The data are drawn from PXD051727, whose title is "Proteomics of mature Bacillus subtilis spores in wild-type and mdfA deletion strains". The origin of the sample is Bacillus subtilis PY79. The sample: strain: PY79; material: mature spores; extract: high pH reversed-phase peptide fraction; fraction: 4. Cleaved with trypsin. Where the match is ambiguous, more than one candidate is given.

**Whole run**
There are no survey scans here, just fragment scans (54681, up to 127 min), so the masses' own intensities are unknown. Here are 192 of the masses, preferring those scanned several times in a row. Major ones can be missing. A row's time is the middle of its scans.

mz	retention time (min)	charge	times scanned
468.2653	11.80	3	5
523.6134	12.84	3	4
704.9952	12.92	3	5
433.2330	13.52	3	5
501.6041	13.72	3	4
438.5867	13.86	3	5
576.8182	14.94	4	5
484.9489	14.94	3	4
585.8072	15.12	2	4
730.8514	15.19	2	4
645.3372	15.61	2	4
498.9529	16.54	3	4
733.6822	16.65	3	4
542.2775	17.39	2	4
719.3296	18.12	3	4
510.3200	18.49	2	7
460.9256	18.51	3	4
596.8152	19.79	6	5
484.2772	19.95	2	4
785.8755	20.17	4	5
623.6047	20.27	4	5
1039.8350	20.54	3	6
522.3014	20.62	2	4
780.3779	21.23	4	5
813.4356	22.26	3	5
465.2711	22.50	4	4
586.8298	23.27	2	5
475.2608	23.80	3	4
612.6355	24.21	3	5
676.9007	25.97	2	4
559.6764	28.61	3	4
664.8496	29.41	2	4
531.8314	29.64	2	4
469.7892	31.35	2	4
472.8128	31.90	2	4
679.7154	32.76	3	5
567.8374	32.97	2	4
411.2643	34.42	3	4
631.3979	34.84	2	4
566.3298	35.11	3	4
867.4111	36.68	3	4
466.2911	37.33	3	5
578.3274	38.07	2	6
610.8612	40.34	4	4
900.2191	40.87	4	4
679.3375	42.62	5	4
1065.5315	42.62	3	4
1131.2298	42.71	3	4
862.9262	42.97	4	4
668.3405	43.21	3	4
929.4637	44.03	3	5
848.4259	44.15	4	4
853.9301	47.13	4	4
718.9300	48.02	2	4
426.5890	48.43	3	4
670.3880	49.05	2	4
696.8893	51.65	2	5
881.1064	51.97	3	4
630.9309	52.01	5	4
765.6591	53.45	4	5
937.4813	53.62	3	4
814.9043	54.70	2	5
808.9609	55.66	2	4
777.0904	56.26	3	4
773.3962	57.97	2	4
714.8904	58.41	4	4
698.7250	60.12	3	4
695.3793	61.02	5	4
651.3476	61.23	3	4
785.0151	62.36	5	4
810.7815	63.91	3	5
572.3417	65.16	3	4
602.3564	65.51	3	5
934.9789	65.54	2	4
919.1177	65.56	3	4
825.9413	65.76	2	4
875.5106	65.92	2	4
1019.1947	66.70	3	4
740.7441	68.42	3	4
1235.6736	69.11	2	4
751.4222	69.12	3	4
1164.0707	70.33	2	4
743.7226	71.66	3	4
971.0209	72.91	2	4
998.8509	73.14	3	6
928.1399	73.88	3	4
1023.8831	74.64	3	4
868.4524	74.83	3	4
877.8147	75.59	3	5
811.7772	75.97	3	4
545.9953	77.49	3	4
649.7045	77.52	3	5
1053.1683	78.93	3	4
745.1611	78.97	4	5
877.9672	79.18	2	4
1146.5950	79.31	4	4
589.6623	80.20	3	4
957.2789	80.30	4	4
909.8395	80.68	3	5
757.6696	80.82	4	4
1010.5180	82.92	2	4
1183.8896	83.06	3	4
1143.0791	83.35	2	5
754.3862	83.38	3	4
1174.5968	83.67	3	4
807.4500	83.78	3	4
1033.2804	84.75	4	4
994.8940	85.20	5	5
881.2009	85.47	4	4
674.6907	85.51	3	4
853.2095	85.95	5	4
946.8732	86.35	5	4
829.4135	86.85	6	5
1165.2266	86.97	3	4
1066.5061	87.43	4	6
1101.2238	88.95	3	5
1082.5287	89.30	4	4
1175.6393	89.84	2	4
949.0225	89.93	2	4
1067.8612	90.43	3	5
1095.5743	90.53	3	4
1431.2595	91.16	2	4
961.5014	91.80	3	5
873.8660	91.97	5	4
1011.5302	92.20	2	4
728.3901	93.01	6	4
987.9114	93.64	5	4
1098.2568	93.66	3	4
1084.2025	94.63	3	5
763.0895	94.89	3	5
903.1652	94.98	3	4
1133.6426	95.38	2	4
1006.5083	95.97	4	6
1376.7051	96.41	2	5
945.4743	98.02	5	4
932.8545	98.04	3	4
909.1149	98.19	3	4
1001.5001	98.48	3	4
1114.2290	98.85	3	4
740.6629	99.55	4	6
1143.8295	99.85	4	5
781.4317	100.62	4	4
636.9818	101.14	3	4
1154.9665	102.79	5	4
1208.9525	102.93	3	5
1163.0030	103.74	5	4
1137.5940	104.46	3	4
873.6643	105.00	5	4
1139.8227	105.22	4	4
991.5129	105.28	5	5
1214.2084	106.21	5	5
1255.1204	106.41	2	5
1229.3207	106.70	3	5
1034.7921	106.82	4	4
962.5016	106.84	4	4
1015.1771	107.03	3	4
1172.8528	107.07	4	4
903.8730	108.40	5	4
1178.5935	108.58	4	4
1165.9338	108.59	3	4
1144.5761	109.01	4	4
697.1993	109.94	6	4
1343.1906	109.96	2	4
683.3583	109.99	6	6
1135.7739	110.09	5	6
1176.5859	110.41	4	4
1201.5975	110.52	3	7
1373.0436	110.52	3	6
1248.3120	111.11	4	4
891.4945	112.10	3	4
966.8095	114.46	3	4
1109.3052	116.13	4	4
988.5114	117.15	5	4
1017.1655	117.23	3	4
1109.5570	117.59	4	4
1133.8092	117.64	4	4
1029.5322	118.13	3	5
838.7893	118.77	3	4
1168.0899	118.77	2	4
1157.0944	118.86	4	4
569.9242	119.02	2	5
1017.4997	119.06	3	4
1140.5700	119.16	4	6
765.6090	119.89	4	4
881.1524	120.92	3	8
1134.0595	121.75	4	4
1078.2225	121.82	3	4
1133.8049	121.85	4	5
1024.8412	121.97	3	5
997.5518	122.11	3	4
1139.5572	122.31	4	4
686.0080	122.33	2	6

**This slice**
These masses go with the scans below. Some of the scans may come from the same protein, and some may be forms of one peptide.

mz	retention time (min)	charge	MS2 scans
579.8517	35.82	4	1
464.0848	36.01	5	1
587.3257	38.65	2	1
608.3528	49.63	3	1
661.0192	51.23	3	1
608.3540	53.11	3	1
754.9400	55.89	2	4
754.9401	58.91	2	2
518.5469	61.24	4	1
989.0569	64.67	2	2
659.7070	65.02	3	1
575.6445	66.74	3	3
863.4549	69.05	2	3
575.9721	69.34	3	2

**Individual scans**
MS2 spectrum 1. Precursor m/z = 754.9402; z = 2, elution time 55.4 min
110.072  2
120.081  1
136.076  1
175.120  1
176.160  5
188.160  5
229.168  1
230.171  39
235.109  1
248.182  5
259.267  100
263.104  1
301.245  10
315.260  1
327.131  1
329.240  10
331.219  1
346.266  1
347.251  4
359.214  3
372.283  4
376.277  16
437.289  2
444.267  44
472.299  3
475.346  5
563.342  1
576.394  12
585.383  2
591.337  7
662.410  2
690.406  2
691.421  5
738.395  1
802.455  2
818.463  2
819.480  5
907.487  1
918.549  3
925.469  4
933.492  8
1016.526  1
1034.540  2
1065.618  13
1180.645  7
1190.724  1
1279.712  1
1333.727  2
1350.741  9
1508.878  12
Candidates, best first:
1. [TMT6plex]-VN[Deamidated]FVQDTVK[TMT6plex], near certain
From: NADH dehydrogenase-like protein YumB (yumB, O05267)
Explained peaks: 376.28 is y1 | 475.35 is y2 | 576.39 is y3 | 691.42 is y4 | 819.48 is y5 | 918.55 is y6 | 1065.62 is y7 | 1180.65 is y8 | 329.24 is b1 | 444.27 is b2 | 591.34 is b3 | 690.41 is b4 | 818.46 is b5 | 933.49 is b6 | 1034.54 is b7 | 802.46 is y5-NH3 | 1016.53 is b7-H2O | 301.25 is a1 | 563.34 is a3 | 662.41 is a4 | 1508.88 is parent | 235.11 is internal N[Deamidated]F-CO | 263.10 is internal N[Deamidated]F | 120.08 is immonium F | 230.17 is whole tag

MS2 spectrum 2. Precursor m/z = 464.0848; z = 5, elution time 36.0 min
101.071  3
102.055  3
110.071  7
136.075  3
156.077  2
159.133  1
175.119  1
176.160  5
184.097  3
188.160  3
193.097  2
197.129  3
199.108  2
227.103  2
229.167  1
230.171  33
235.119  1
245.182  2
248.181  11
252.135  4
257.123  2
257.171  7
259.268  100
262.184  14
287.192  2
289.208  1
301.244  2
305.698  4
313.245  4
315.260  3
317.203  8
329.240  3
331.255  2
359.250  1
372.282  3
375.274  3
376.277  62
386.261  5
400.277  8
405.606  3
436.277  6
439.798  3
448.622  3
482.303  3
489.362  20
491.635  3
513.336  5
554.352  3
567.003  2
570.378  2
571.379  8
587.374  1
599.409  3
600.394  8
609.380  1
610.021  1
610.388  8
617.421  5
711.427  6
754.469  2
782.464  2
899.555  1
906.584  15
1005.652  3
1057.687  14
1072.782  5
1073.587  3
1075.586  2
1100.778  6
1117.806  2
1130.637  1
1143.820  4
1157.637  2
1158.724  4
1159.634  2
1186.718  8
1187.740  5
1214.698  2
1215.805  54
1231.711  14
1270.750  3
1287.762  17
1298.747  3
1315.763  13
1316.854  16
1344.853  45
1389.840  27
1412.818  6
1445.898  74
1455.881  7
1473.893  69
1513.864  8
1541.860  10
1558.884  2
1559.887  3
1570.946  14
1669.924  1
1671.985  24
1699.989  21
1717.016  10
Candidates, best first:
1. [TMT6plex]-VGK[TMT6plex]K[TMT6plex]DEEPEQIK[TMT6plex], near certain
From: NADH dehydrogenase-like protein YumB (yumB, O05267)
Explained peaks: 376.28 is y1 | 489.36 is y2 | 245.18 is y2 2+ | 617.42 is y3 | 329.24 is b1 | 386.26 is b2 | 1100.78 is b4 | 1215.81 is b5 | 1344.85 is b6 | 1473.89 is b7 | 1570.95 is b8 | 1699.99 is b9 | 610.02 is b10 3+ | 359.25 is y1-NH3 | 599.41 is y3-H2O | 600.39 is y3-NH3 | 1455.88 is b7-H2O | 301.24 is a1 | 1072.78 is a4 | 1316.85 is a6 | 1445.90 is a7 | 1671.99 is a9 | 101.07 is immonium Q | 102.06 is immonium E | 230.17 is whole tag

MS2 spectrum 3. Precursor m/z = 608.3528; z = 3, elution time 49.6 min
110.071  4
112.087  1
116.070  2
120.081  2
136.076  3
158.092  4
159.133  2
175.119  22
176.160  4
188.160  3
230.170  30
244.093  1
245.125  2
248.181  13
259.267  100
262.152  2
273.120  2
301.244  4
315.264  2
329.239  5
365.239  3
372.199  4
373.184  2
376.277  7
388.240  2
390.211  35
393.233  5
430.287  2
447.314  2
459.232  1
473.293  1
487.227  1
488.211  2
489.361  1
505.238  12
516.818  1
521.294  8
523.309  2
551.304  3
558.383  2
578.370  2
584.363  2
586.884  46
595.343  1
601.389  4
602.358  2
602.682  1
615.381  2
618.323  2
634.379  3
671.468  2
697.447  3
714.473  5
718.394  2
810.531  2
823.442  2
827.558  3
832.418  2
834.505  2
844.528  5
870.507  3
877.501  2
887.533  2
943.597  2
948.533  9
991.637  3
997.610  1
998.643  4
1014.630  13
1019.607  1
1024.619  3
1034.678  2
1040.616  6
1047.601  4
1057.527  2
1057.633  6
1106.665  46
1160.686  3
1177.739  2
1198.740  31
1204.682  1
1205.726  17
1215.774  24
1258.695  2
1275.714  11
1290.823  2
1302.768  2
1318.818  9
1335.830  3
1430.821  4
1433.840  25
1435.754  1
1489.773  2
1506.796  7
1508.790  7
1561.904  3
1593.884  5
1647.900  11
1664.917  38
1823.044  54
Candidates, best first:
1. [TMT6plex]-YQIK[TMT6plex]DVIN[Deamidated]QSR, near certain
From: NADH dehydrogenase-like protein YumB (yumB, O05267)
Explained peaks: 175.12 is y1 | 262.15 is y2 | 390.21 is y3 | 505.24 is y4 | 618.32 is y5 | 832.42 is y7 | 595.34 is y8 2+ | 1302.77 is y9 | 1430.82 is y10 | 393.23 is b1 | 521.29 is b2 | 634.38 is b3 | 991.64 is b4 | 1106.67 is b5 | 1205.73 is b6 | 1318.82 is b7 | 1433.84 is b8 | 1561.90 is b9 | 158.09 is y1-NH3 | 245.13 is y2-NH3 | 372.20 is y3-H2O | 373.18 is y3-NH3 | 487.23 is y4-H2O | 488.21 is y4-NH3 | 365.24 is a1 | 1177.74 is a6 | 1290.82 is a7 | 602.68 is parent-NH3 3+ | 1823.04 is parent | 112.09 is immonium R-NH3 | 136.08 is immonium Y | 230.17 is whole tag

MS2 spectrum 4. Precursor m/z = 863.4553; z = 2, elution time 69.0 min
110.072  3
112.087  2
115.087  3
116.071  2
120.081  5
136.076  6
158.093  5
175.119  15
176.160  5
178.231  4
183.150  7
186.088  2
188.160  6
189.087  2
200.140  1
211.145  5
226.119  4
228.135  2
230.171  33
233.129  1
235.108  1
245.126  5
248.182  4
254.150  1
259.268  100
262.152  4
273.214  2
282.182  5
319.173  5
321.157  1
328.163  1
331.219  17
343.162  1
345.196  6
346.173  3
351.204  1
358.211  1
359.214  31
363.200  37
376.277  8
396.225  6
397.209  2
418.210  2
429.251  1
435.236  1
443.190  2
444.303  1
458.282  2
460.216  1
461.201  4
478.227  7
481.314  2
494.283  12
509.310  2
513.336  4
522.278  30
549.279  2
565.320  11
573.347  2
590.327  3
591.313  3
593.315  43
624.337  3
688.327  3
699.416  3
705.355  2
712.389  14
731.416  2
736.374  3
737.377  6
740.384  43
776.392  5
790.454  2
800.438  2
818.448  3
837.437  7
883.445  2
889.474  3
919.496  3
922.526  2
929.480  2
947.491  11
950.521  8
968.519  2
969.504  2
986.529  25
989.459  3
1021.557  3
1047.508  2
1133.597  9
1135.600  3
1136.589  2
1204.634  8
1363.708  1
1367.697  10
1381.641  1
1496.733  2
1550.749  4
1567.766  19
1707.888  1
Candidates, best first:
1. [TMT6plex]-EYAFPIANIN[Deamidated]TSR, near certain
From: NADH dehydrogenase-like protein YumB (yumB, O05267)
Explained peaks: 175.12 is y1 | 262.15 is y2 | 363.20 is y3 | 478.23 is y4 | 591.31 is y5 | 705.36 is y6 | 776.39 is y7 | 889.47 is y8 | 986.53 is y9 | 1133.60 is y10 | 1204.63 is y11 | 1367.70 is y12 | 359.21 is b1 | 522.28 is b2 | 593.32 is b3 | 740.38 is b4 | 837.44 is b5 | 950.52 is b6 | 1021.56 is b7 | 1135.60 is b8 | 1363.71 is b10 | 158.09 is y1-NH3 | 245.13 is y2-NH3 | 346.17 is y3-NH3 | 460.22 is y4-H2O | 461.20 is y4-NH3 | 688.33 is y6-NH3 | 968.52 is y9-H2O | 969.50 is y9-NH3 | 331.22 is a1 | 494.28 is a2 | 565.32 is a3 | 712.39 is a4 | 922.53 is a6 | 183.15 is internal PI-CO | 186.09 is internal AN | 189.09 is internal TS | 200.14 is internal NI-CO | 211.15 is internal PI | 228.14 is internal NI | 235.11 is internal YA | 282.18 is internal PIA | 343.16 is internal NIN[Deamidated] | 358.21 is internal FPI | 396.23 is internal PIAN | 429.25 is internal AFPI | 509.31 is internal PIANI | 624.34 is internal PIANIN[Deamidated] | 112.09 is immonium R-NH3 | 120.08 is immonium F | 136.08 is immonium Y | 230.17 is whole tag

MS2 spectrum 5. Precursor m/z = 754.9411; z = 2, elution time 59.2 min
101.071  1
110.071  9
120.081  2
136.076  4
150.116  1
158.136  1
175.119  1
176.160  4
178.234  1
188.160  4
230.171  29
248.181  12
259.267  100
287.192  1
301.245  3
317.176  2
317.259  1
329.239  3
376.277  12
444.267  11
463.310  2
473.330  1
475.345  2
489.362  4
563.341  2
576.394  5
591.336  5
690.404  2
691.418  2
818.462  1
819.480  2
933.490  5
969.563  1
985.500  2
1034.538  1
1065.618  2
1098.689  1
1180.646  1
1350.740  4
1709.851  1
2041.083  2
Same precursor as scan 1, but 4 min later. Shared peaks include scan 1's b7, y1, y2, y3, y4, y5, y7 and y8.
Candidates, best first:
1. [TMT6plex]-VN[Deamidated]FVQDTVK[TMT6plex], near certain
From: NADH dehydrogenase-like protein YumB (yumB, O05267)
Explained peaks: 376.28 is y1 | 475.35 is y2 | 576.39 is y3 | 691.42 is y4 | 819.48 is y5 | 1065.62 is y7 | 1180.65 is y8 | 329.24 is b1 | 444.27 is b2 | 591.34 is b3 | 690.40 is b4 | 818.46 is b5 | 933.49 is b6 | 1034.54 is b7 | 301.25 is a1 | 563.34 is a3 | 101.07 is immonium Q | 120.08 is immonium F | 230.17 is whole tag

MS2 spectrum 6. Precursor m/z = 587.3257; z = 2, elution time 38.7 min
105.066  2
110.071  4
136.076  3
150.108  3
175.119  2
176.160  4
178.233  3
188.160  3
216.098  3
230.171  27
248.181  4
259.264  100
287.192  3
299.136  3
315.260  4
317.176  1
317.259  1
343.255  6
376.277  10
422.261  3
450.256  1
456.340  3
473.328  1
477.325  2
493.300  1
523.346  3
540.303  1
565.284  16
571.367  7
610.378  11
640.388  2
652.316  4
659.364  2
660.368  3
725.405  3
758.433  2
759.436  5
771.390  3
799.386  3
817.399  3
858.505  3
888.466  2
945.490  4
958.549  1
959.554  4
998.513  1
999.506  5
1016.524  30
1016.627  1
Candidates, best first:
1. SQTVVWAAGVR, toss-up
From: NADH dehydrogenase-like protein YumB (yumB, O05267), if the peptide is right
Explained peaks: 175.12 is y1 | 659.36 is y6 | 758.43 is y7 | 958.55 is y9 | 216.10 is b2 | 299.14 is b3-H2O

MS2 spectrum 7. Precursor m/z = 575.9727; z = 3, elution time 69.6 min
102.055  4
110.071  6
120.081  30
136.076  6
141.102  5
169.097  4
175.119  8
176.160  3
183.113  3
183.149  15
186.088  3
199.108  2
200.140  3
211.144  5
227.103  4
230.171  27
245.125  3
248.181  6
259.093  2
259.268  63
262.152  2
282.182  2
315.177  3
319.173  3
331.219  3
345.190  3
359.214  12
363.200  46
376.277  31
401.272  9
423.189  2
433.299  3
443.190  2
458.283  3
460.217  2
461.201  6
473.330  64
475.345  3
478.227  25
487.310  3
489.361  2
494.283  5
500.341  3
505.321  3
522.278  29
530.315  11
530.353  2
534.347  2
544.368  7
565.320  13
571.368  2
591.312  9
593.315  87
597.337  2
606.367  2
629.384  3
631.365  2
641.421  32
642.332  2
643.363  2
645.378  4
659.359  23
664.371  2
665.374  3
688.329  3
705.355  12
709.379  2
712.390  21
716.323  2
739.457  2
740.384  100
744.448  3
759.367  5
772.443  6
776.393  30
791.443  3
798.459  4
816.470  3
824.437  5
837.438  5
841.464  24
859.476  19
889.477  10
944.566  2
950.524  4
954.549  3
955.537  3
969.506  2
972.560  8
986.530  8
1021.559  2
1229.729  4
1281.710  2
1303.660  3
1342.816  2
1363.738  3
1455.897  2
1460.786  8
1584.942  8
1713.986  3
The same neutral mass as scan 4, in a different charge state. Shared peaks include scan 4's y2, y3, y4, y5, y6, y7, y8 and y9.
Candidates, best first:
1. [TMT6plex]-EYAFPIANIN[Deamidated]TSR, near certain
From: NADH dehydrogenase-like protein YumB (yumB, O05267)
Explained peaks: 175.12 is y1 | 262.15 is y2 | 363.20 is y3 | 478.23 is y4 | 591.31 is y5 | 705.36 is y6 | 776.39 is y7 | 889.48 is y8 | 986.53 is y9 | 359.21 is b1 | 522.28 is b2 | 593.32 is b3 | 740.38 is b4 | 837.44 is b5 | 950.52 is b6 | 1021.56 is b7 | 245.13 is y2-NH3 | 345.19 is y3-H2O | 460.22 is y4-H2O | 461.20 is y4-NH3 | 688.33 is y6-NH3 | 759.37 is y7-NH3 | 969.51 is y9-NH3 | 331.22 is a1 | 494.28 is a2 | 565.32 is a3 | 712.39 is a4 | 183.15 is internal PI-CO | 186.09 is internal AN | 211.14 is internal PI | 282.18 is internal PIA | 102.06 is immonium E | 120.08 is immonium F | 136.08 is immonium Y | 230.17 is whole tag

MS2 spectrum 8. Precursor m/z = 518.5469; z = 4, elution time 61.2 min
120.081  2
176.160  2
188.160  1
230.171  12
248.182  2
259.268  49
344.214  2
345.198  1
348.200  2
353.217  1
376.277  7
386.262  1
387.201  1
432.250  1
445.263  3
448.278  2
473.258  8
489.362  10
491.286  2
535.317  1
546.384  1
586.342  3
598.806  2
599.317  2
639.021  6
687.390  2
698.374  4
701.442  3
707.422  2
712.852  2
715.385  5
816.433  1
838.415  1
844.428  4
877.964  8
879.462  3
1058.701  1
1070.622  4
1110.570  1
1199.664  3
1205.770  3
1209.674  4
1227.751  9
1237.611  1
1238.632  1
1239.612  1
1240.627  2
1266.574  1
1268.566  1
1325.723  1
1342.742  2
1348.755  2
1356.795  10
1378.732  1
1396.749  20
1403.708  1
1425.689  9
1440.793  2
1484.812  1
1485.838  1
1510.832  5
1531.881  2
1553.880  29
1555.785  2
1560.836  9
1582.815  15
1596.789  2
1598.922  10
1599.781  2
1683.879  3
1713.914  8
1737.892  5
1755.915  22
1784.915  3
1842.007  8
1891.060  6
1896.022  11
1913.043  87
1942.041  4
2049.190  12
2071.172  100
Candidates, best first:
1. [TMT6plex]-GGELEEFK[TMT6plex]PDIK[TMT6plex] and a sodium ion in place of a proton (+21.982 Da), position not fixed by the fragments, very likely
From: NADH dehydrogenase-like protein YumB (yumB, O05267)
Explained peaks: 376.28 is y1 | 489.36 is y2 | 1227.75 is y6 | 1356.80 is y7 | 1485.84 is y8 | 1598.92 is y9 | 344.21 is b2 | 473.26 is b3 | 586.34 is b4 | 715.39 is b5 | 844.43 is b6 | 1348.76 is b8 | 1582.82 is b10 | 445.26 is a3 | 687.39 is a5 | 816.43 is a6 | 2071.17 is parent | 120.08 is immonium F | 230.17 is whole tag

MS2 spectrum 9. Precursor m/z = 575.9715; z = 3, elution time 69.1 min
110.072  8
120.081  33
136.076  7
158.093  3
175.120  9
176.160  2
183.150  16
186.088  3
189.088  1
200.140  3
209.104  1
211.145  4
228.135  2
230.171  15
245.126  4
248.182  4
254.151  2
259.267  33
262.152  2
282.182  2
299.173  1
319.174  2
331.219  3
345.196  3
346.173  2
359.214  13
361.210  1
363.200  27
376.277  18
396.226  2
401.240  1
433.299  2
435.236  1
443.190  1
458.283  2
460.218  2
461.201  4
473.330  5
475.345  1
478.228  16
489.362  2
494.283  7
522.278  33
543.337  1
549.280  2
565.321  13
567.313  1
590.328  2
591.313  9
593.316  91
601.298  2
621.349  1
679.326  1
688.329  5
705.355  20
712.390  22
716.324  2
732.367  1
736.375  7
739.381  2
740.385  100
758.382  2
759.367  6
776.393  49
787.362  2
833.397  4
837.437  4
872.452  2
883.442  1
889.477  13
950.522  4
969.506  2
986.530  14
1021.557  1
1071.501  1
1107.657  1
Same neutral mass as scan 4, at another charge and at about the same time. Shared peaks include that scan's y2, y3, y4, y5, y6, y7, y8 and y9.
Candidates, best first:
1. [TMT6plex]-EYAFPIANIN[Deamidated]TSR, near certain
From: NADH dehydrogenase-like protein YumB (yumB, O05267)
Explained peaks: 175.12 is y1 | 262.15 is y2 | 363.20 is y3 | 478.23 is y4 | 591.31 is y5 | 705.36 is y6 | 776.39 is y7 | 889.48 is y8 | 986.53 is y9 | 359.21 is b1 | 522.28 is b2 | 593.32 is b3 | 740.39 is b4 | 837.44 is b5 | 950.52 is b6 | 1021.56 is b7 | 158.09 is y1-NH3 | 245.13 is y2-NH3 | 346.17 is y3-NH3 | 460.22 is y4-H2O | 461.20 is y4-NH3 | 688.33 is y6-NH3 | 758.38 is y7-H2O | 759.37 is y7-NH3 | 872.45 is y8-NH3 | 969.51 is y9-NH3 | 331.22 is a1 | 494.28 is a2 | 565.32 is a3 | 712.39 is a4 | 183.15 is internal PI-CO | 186.09 is internal AN | 189.09 is internal TS | 200.14 is internal NI-CO | 211.15 is internal PI | 228.14 is internal NI | 282.18 is internal PIA | 299.17 is internal IAN | 396.23 is internal PIAN | 120.08 is immonium F | 136.08 is immonium Y | 230.17 is whole tag

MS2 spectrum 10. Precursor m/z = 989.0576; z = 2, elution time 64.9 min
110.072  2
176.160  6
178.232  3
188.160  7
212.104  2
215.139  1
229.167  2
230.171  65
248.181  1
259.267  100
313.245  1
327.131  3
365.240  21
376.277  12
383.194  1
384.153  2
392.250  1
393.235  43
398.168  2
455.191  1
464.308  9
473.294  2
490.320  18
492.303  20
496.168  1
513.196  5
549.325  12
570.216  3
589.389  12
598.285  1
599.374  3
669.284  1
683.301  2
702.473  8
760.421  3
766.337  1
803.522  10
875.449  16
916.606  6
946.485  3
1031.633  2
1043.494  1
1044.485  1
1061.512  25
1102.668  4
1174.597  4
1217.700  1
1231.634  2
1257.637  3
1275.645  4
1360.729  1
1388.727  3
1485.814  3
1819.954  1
Candidates, best first:
1. [TMT6plex]-YVGPNDADITLVNK[TMT6plex], near certain
From: NADH dehydrogenase-like protein YumB (yumB, O05267)
Explained peaks: 376.28 is y1 | 490.32 is y2 | 589.39 is y3 | 702.47 is y4 | 803.52 is y5 | 916.61 is y6 | 1031.63 is y7 | 1102.67 is y8 | 1217.70 is y9 | 1485.81 is y12 | 393.24 is b1 | 492.30 is b2 | 549.33 is b3 | 760.42 is b5 | 875.45 is b6 | 946.49 is b7 | 1061.51 is b8 | 1174.60 is b9 | 1275.65 is b10 | 1388.73 is b11 | 473.29 is y2-NH3 | 1043.49 is b8-H2O | 1044.49 is b8-NH3 | 1257.64 is b10-H2O | 365.24 is a1 | 464.31 is a2 | 1360.73 is a11 | 212.10 is internal PN | 215.14 is internal IT | 327.13 is internal PND | 384.15 is internal GPND | 398.17 is internal PNDA | 513.20 is internal PNDAD | 230.17 is whole tag

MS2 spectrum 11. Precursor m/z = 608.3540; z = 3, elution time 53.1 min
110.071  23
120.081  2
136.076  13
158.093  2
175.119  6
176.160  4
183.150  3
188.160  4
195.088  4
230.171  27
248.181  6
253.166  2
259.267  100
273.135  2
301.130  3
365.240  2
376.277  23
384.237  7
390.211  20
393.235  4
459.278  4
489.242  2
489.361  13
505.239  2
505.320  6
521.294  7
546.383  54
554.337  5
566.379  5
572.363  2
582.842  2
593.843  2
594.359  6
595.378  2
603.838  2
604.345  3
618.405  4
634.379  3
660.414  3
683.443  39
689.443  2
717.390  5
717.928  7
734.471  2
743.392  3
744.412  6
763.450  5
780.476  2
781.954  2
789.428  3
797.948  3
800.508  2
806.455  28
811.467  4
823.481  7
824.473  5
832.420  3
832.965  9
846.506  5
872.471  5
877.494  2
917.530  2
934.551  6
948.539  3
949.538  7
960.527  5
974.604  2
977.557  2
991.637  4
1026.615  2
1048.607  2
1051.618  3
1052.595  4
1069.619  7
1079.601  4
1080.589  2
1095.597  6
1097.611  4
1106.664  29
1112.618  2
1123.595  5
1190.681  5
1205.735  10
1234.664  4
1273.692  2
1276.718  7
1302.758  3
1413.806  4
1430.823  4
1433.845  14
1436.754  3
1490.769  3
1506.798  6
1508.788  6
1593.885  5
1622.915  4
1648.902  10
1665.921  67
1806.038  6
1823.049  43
Same precursor as scan 3, but 3 min later. Recurring here: scan 3's b6, b8, y1, y3, y4, y7, y9 and y10.
Candidates, best first:
1. [TMT6plex]-YQIK[TMT6plex]DVIN[Deamidated]QSR, near certain
From: NADH dehydrogenase-like protein YumB (yumB, O05267)
Explained peaks: 175.12 is y1 | 390.21 is y3 | 505.24 is y4 | 717.39 is y6 | 832.42 is y7 | 1302.76 is y9 | 1430.82 is y10 | 393.24 is b1 | 521.29 is b2 | 634.38 is b3 | 991.64 is b4 | 1106.66 is b5 | 1205.74 is b6 | 1433.85 is b8 | 158.09 is y1-NH3 | 1413.81 is y10-NH3 | 974.60 is b4-NH3 | 594.36 is b6-H2O 2+ | 365.24 is a1 | 1823.05 is parent | 136.08 is immonium Y | 230.17 is whole tag

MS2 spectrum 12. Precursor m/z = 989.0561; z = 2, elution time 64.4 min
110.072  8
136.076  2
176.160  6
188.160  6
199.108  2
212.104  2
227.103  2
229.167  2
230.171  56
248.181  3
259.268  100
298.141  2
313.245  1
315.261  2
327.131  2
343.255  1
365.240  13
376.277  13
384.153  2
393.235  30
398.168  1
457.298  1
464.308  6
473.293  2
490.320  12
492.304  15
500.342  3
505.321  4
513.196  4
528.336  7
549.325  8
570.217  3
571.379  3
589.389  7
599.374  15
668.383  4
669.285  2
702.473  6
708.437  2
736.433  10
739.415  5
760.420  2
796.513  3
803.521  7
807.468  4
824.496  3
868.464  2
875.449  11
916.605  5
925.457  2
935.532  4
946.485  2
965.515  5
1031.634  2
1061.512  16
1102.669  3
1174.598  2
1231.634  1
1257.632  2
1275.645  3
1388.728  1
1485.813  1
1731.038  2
The same precursor as scan 10. Shared peaks include that scan's y2, y3, y4, y5, y6, y7, y8 and y12.
Candidates, best first:
1. [TMT6plex]-YVGPNDADITLVNK[TMT6plex], near certain
From: NADH dehydrogenase-like protein YumB (yumB, O05267)
Explained peaks: 376.28 is y1 | 490.32 is y2 | 589.39 is y3 | 702.47 is y4 | 803.52 is y5 | 916.61 is y6 | 1031.63 is y7 | 1102.67 is y8 | 1485.81 is y12 | 393.24 is b1 | 492.30 is b2 | 549.33 is b3 | 760.42 is b5 | 875.45 is b6 | 946.49 is b7 | 1061.51 is b8 | 1174.60 is b9 | 1275.65 is b10 | 1388.73 is b11 | 473.29 is y2-NH3 | 571.38 is y3-H2O | 1257.63 is b10-H2O | 365.24 is a1 | 464.31 is a2 | 327.13 is internal PND | 384.15 is internal GPND | 398.17 is internal PNDA | 513.20 is internal PNDAD | 136.08 is immonium Y | 230.17 is whole tag

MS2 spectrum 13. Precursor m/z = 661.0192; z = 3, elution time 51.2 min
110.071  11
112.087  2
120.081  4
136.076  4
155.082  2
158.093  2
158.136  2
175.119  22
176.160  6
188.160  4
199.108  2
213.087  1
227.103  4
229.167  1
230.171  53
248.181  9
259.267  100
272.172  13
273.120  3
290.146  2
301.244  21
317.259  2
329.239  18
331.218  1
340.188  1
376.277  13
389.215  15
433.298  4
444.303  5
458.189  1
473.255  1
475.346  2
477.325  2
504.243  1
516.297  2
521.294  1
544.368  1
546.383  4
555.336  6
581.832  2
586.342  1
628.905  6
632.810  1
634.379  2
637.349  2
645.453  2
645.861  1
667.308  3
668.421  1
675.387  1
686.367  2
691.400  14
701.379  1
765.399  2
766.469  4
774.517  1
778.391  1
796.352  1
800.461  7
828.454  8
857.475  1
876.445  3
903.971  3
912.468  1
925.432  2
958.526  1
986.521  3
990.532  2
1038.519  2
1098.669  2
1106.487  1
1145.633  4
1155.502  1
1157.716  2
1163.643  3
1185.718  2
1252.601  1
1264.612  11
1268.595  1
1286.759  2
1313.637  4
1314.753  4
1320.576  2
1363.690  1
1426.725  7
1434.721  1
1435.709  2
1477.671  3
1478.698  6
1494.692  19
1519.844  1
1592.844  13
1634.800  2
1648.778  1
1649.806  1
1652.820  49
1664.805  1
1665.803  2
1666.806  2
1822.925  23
Candidates, best first:
1. [TMT6plex]-VPELC[Carbamidomethyl]K[TMT6plex]EYDVDR, near certain
From: NADH dehydrogenase-like protein YumB (yumB, O05267)
Explained peaks: 175.12 is y1 | 290.15 is y2 | 389.22 is y3 | 504.24 is y4 | 667.31 is y5 | 796.35 is y6 | 1313.64 is y8 | 1426.73 is y9 | 778.39 is y10 2+ | 1652.82 is y11 | 329.24 is b1 | 555.34 is b3 | 668.42 is b4 | 828.45 is b5 | 1185.72 is b6 | 1314.75 is b7 | 1592.84 is b9 | 903.97 is b11 2+ | 158.09 is y1-NH3 | 273.12 is y2-NH3 | 1634.80 is y11-H2O | 301.24 is a1 | 800.46 is a5 | 1157.72 is a6 | 1286.76 is a7 | 340.19 is internal PEL | 765.40 is internal K[TMT6plex]EYD | 857.48 is internal PELC[Carbamidomethyl]K[TMT6plex] | 986.52 is internal PELC[Carbamidomethyl]K[TMT6plex]E | 112.09 is immonium R-NH3 | 136.08 is immonium Y | 230.17 is whole tag

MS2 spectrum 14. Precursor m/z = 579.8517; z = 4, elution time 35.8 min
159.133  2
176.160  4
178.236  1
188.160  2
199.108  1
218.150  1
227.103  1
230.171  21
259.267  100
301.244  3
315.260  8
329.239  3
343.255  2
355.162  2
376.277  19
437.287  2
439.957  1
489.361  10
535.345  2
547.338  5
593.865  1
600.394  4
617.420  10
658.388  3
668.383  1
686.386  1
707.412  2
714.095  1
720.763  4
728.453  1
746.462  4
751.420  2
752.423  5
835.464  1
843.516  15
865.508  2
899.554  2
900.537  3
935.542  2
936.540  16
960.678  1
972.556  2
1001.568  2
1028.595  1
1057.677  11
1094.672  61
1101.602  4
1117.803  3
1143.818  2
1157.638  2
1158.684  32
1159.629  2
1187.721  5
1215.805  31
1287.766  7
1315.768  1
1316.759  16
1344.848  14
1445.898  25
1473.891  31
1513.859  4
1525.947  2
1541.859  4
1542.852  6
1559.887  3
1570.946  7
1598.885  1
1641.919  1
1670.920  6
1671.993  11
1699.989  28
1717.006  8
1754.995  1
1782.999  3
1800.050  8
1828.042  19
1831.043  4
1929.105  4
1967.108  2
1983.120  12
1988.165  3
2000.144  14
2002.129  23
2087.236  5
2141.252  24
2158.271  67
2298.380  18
The same neutral mass as scan 2, in a different charge state and at about the same time. Recurring here: that scan's b5, b6, b7, b8, b9, y1, y2 and y3.
Candidates, best first:
1. [TMT6plex]-VGK[TMT6plex]K[TMT6plex]DEEPEQIK[TMT6plex], near certain
From: NADH dehydrogenase-like protein YumB (yumB, O05267)
Explained peaks: 376.28 is y1 | 489.36 is y2 | 617.42 is y3 | 746.46 is y4 | 843.52 is y5 | 972.56 is y6 | 1101.60 is y7 | 1988.17 is y11 | 329.24 is b1 | 1215.81 is b5 | 1344.85 is b6 | 1473.89 is b7 | 1570.95 is b8 | 1699.99 is b9 | 1828.04 is b10 | 600.39 is y3-NH3 | 728.45 is y4-H2O | 301.24 is a1 | 1445.90 is a7 | 1671.99 is a9 | 1800.05 is a10 | 355.16 is internal PEQ | 230.17 is whole tag

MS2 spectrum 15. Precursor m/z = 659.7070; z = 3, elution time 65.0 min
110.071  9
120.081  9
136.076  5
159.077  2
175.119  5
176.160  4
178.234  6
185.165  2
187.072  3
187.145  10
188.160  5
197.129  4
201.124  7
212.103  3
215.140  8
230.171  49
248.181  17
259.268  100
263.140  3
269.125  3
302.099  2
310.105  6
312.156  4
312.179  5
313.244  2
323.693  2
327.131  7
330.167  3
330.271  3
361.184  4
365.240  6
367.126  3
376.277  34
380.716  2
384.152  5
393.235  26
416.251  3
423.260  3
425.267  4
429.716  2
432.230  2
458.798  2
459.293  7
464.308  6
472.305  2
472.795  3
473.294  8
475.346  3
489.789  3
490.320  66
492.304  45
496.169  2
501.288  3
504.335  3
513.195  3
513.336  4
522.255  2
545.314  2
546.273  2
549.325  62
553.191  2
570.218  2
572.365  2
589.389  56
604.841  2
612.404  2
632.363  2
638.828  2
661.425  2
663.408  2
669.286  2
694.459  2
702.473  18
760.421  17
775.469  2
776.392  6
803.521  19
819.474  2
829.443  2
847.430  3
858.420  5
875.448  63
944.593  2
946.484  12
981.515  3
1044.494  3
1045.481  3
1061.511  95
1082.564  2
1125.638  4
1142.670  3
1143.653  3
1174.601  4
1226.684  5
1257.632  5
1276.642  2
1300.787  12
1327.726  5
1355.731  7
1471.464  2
Same neutral mass as scan 10, in a different charge state and at about the same time. Recurring here: scan 10's b7, b8, b9, y1, y2, y3, y4 and y5.
Candidates, best first:
1. [TMT6plex]-YVGPNDADITLVNK[TMT6plex], near certain
From: NADH dehydrogenase-like protein YumB (yumB, O05267)
Explained peaks: 376.28 is y1 | 490.32 is y2 | 589.39 is y3 | 702.47 is y4 | 803.52 is y5 | 393.24 is b1 | 492.30 is b2 | 549.33 is b3 | 760.42 is b5 | 875.45 is b6 | 946.48 is b7 | 1061.51 is b8 | 1174.60 is b9 | 473.29 is y2-NH3 | 572.37 is y3-NH3 | 858.42 is b6-NH3 | 1044.49 is b8-NH3 | 1257.63 is b10-H2O | 365.24 is a1 | 464.31 is a2 | 159.08 is internal DA-CO | 187.07 is internal DA | 187.15 is internal IT-CO | 197.13 is internal IT-H2O | 212.10 is internal PN | 215.14 is internal IT | 269.13 is internal GPN | 302.10 is internal DAD | 312.16 is internal DIT-H2O | 327.13 is internal PND | 330.17 is internal DIT | 384.15 is internal GPND | 513.20 is internal PNDAD | 136.08 is immonium Y | 230.17 is whole tag

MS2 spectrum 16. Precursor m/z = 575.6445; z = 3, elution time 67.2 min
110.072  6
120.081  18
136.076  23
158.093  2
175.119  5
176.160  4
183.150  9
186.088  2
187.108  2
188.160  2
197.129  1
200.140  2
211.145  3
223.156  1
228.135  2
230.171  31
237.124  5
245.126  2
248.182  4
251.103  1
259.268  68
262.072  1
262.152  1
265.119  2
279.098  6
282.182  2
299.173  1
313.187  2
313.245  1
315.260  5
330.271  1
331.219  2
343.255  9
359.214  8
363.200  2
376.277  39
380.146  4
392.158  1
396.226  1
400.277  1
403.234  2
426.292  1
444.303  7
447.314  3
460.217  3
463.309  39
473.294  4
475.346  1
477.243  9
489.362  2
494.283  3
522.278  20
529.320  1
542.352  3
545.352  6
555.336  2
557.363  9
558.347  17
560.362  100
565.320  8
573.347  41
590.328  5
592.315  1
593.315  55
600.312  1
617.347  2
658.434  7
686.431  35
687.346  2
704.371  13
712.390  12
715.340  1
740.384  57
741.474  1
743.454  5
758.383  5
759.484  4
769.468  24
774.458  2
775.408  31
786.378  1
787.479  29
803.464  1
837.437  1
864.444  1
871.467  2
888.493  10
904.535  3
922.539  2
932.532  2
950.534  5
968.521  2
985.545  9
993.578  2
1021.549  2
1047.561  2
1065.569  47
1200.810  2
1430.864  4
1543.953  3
Compared with scan 9, this peptide measures about 0.98 Da lighter. The peaks in common include that scan's b1, b2, b3, b4, b5, y1, y2 and y3. Moved by the same mass: scan 9's y4 to 477.24, y5 to 590.33, y6 to 704.37, y7 to 775.41, y8 to 888.49.
Candidates, best first:
1. [TMT6plex]-EYAFPIANINTSR, near certain
From: NADH dehydrogenase-like protein YumB (yumB, O05267)
Explained peaks: 175.12 is y1 | 262.15 is y2 | 363.20 is y3 | 477.24 is y4 | 590.33 is y5 | 704.37 is y6 | 775.41 is y7 | 888.49 is y8 | 985.55 is y9 | 359.21 is b1 | 522.28 is b2 | 593.32 is b3 | 740.38 is b4 | 837.44 is b5 | 158.09 is y1-NH3 | 245.13 is y2-NH3 | 460.22 is y4-NH3 | 687.35 is y6-NH3 | 758.38 is y7-NH3 | 871.47 is y8-NH3 | 968.52 is y9-NH3 | 331.22 is a1 | 494.28 is a2 | 565.32 is a3 | 712.39 is a4 | 282.18 is internal PIA | 299.17 is internal IAN | 396.23 is internal PIAN | 120.08 is immonium F | 136.08 is immonium Y | 230.17 is whole tag

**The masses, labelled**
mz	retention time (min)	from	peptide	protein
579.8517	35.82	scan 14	[TMT6plex]-VGK[TMT6plex]K[TMT6plex]DEEPEQIK[TMT6plex]	yumB
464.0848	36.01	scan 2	[TMT6plex]-VGK[TMT6plex]K[TMT6plex]DEEPEQIK[TMT6plex]	yumB
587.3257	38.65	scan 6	SQTVVWAAGVR (only a guess)	yumB, if the peptide is right
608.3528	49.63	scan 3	[TMT6plex]-YQIK[TMT6plex]DVIN[Deamidated]QSR	yumB
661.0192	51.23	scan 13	[TMT6plex]-VPELC[Carbamidomethyl]K[TMT6plex]EYDVDR	yumB
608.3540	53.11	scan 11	[TMT6plex]-YQIK[TMT6plex]DVIN[Deamidated]QSR	yumB
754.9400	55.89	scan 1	[TMT6plex]-VN[Deamidated]FVQDTVK[TMT6plex]	yumB
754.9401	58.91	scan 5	[TMT6plex]-VN[Deamidated]FVQDTVK[TMT6plex]	yumB
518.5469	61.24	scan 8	[TMT6plex]-GGELEEFK[TMT6plex]PDIK[TMT6plex] + a sodium ion in place of a proton (+21.982 Da) (site open)	yumB
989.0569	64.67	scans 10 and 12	[TMT6plex]-YVGPNDADITLVNK[TMT6plex]	yumB
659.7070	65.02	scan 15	[TMT6plex]-YVGPNDADITLVNK[TMT6plex]	yumB
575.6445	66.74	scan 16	[TMT6plex]-EYAFPIANINTSR	yumB
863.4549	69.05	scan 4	[TMT6plex]-EYAFPIANIN[Deamidated]TSR	yumB
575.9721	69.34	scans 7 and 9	[TMT6plex]-EYAFPIANIN[Deamidated]TSR	yumB

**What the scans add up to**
- Scans 1, 2, 3, 4, 5, 7, 8, 9, 10, 11, 12, 13, 14, 15 and 16: 7 peptides of NADH dehydrogenase-like protein YumB (yumB, O05267). These scans cover residues 27-40, 65-84, 123-135, 181-192, 245-256 and 340-351 of its 406 residues. Scan 6 may belong here too.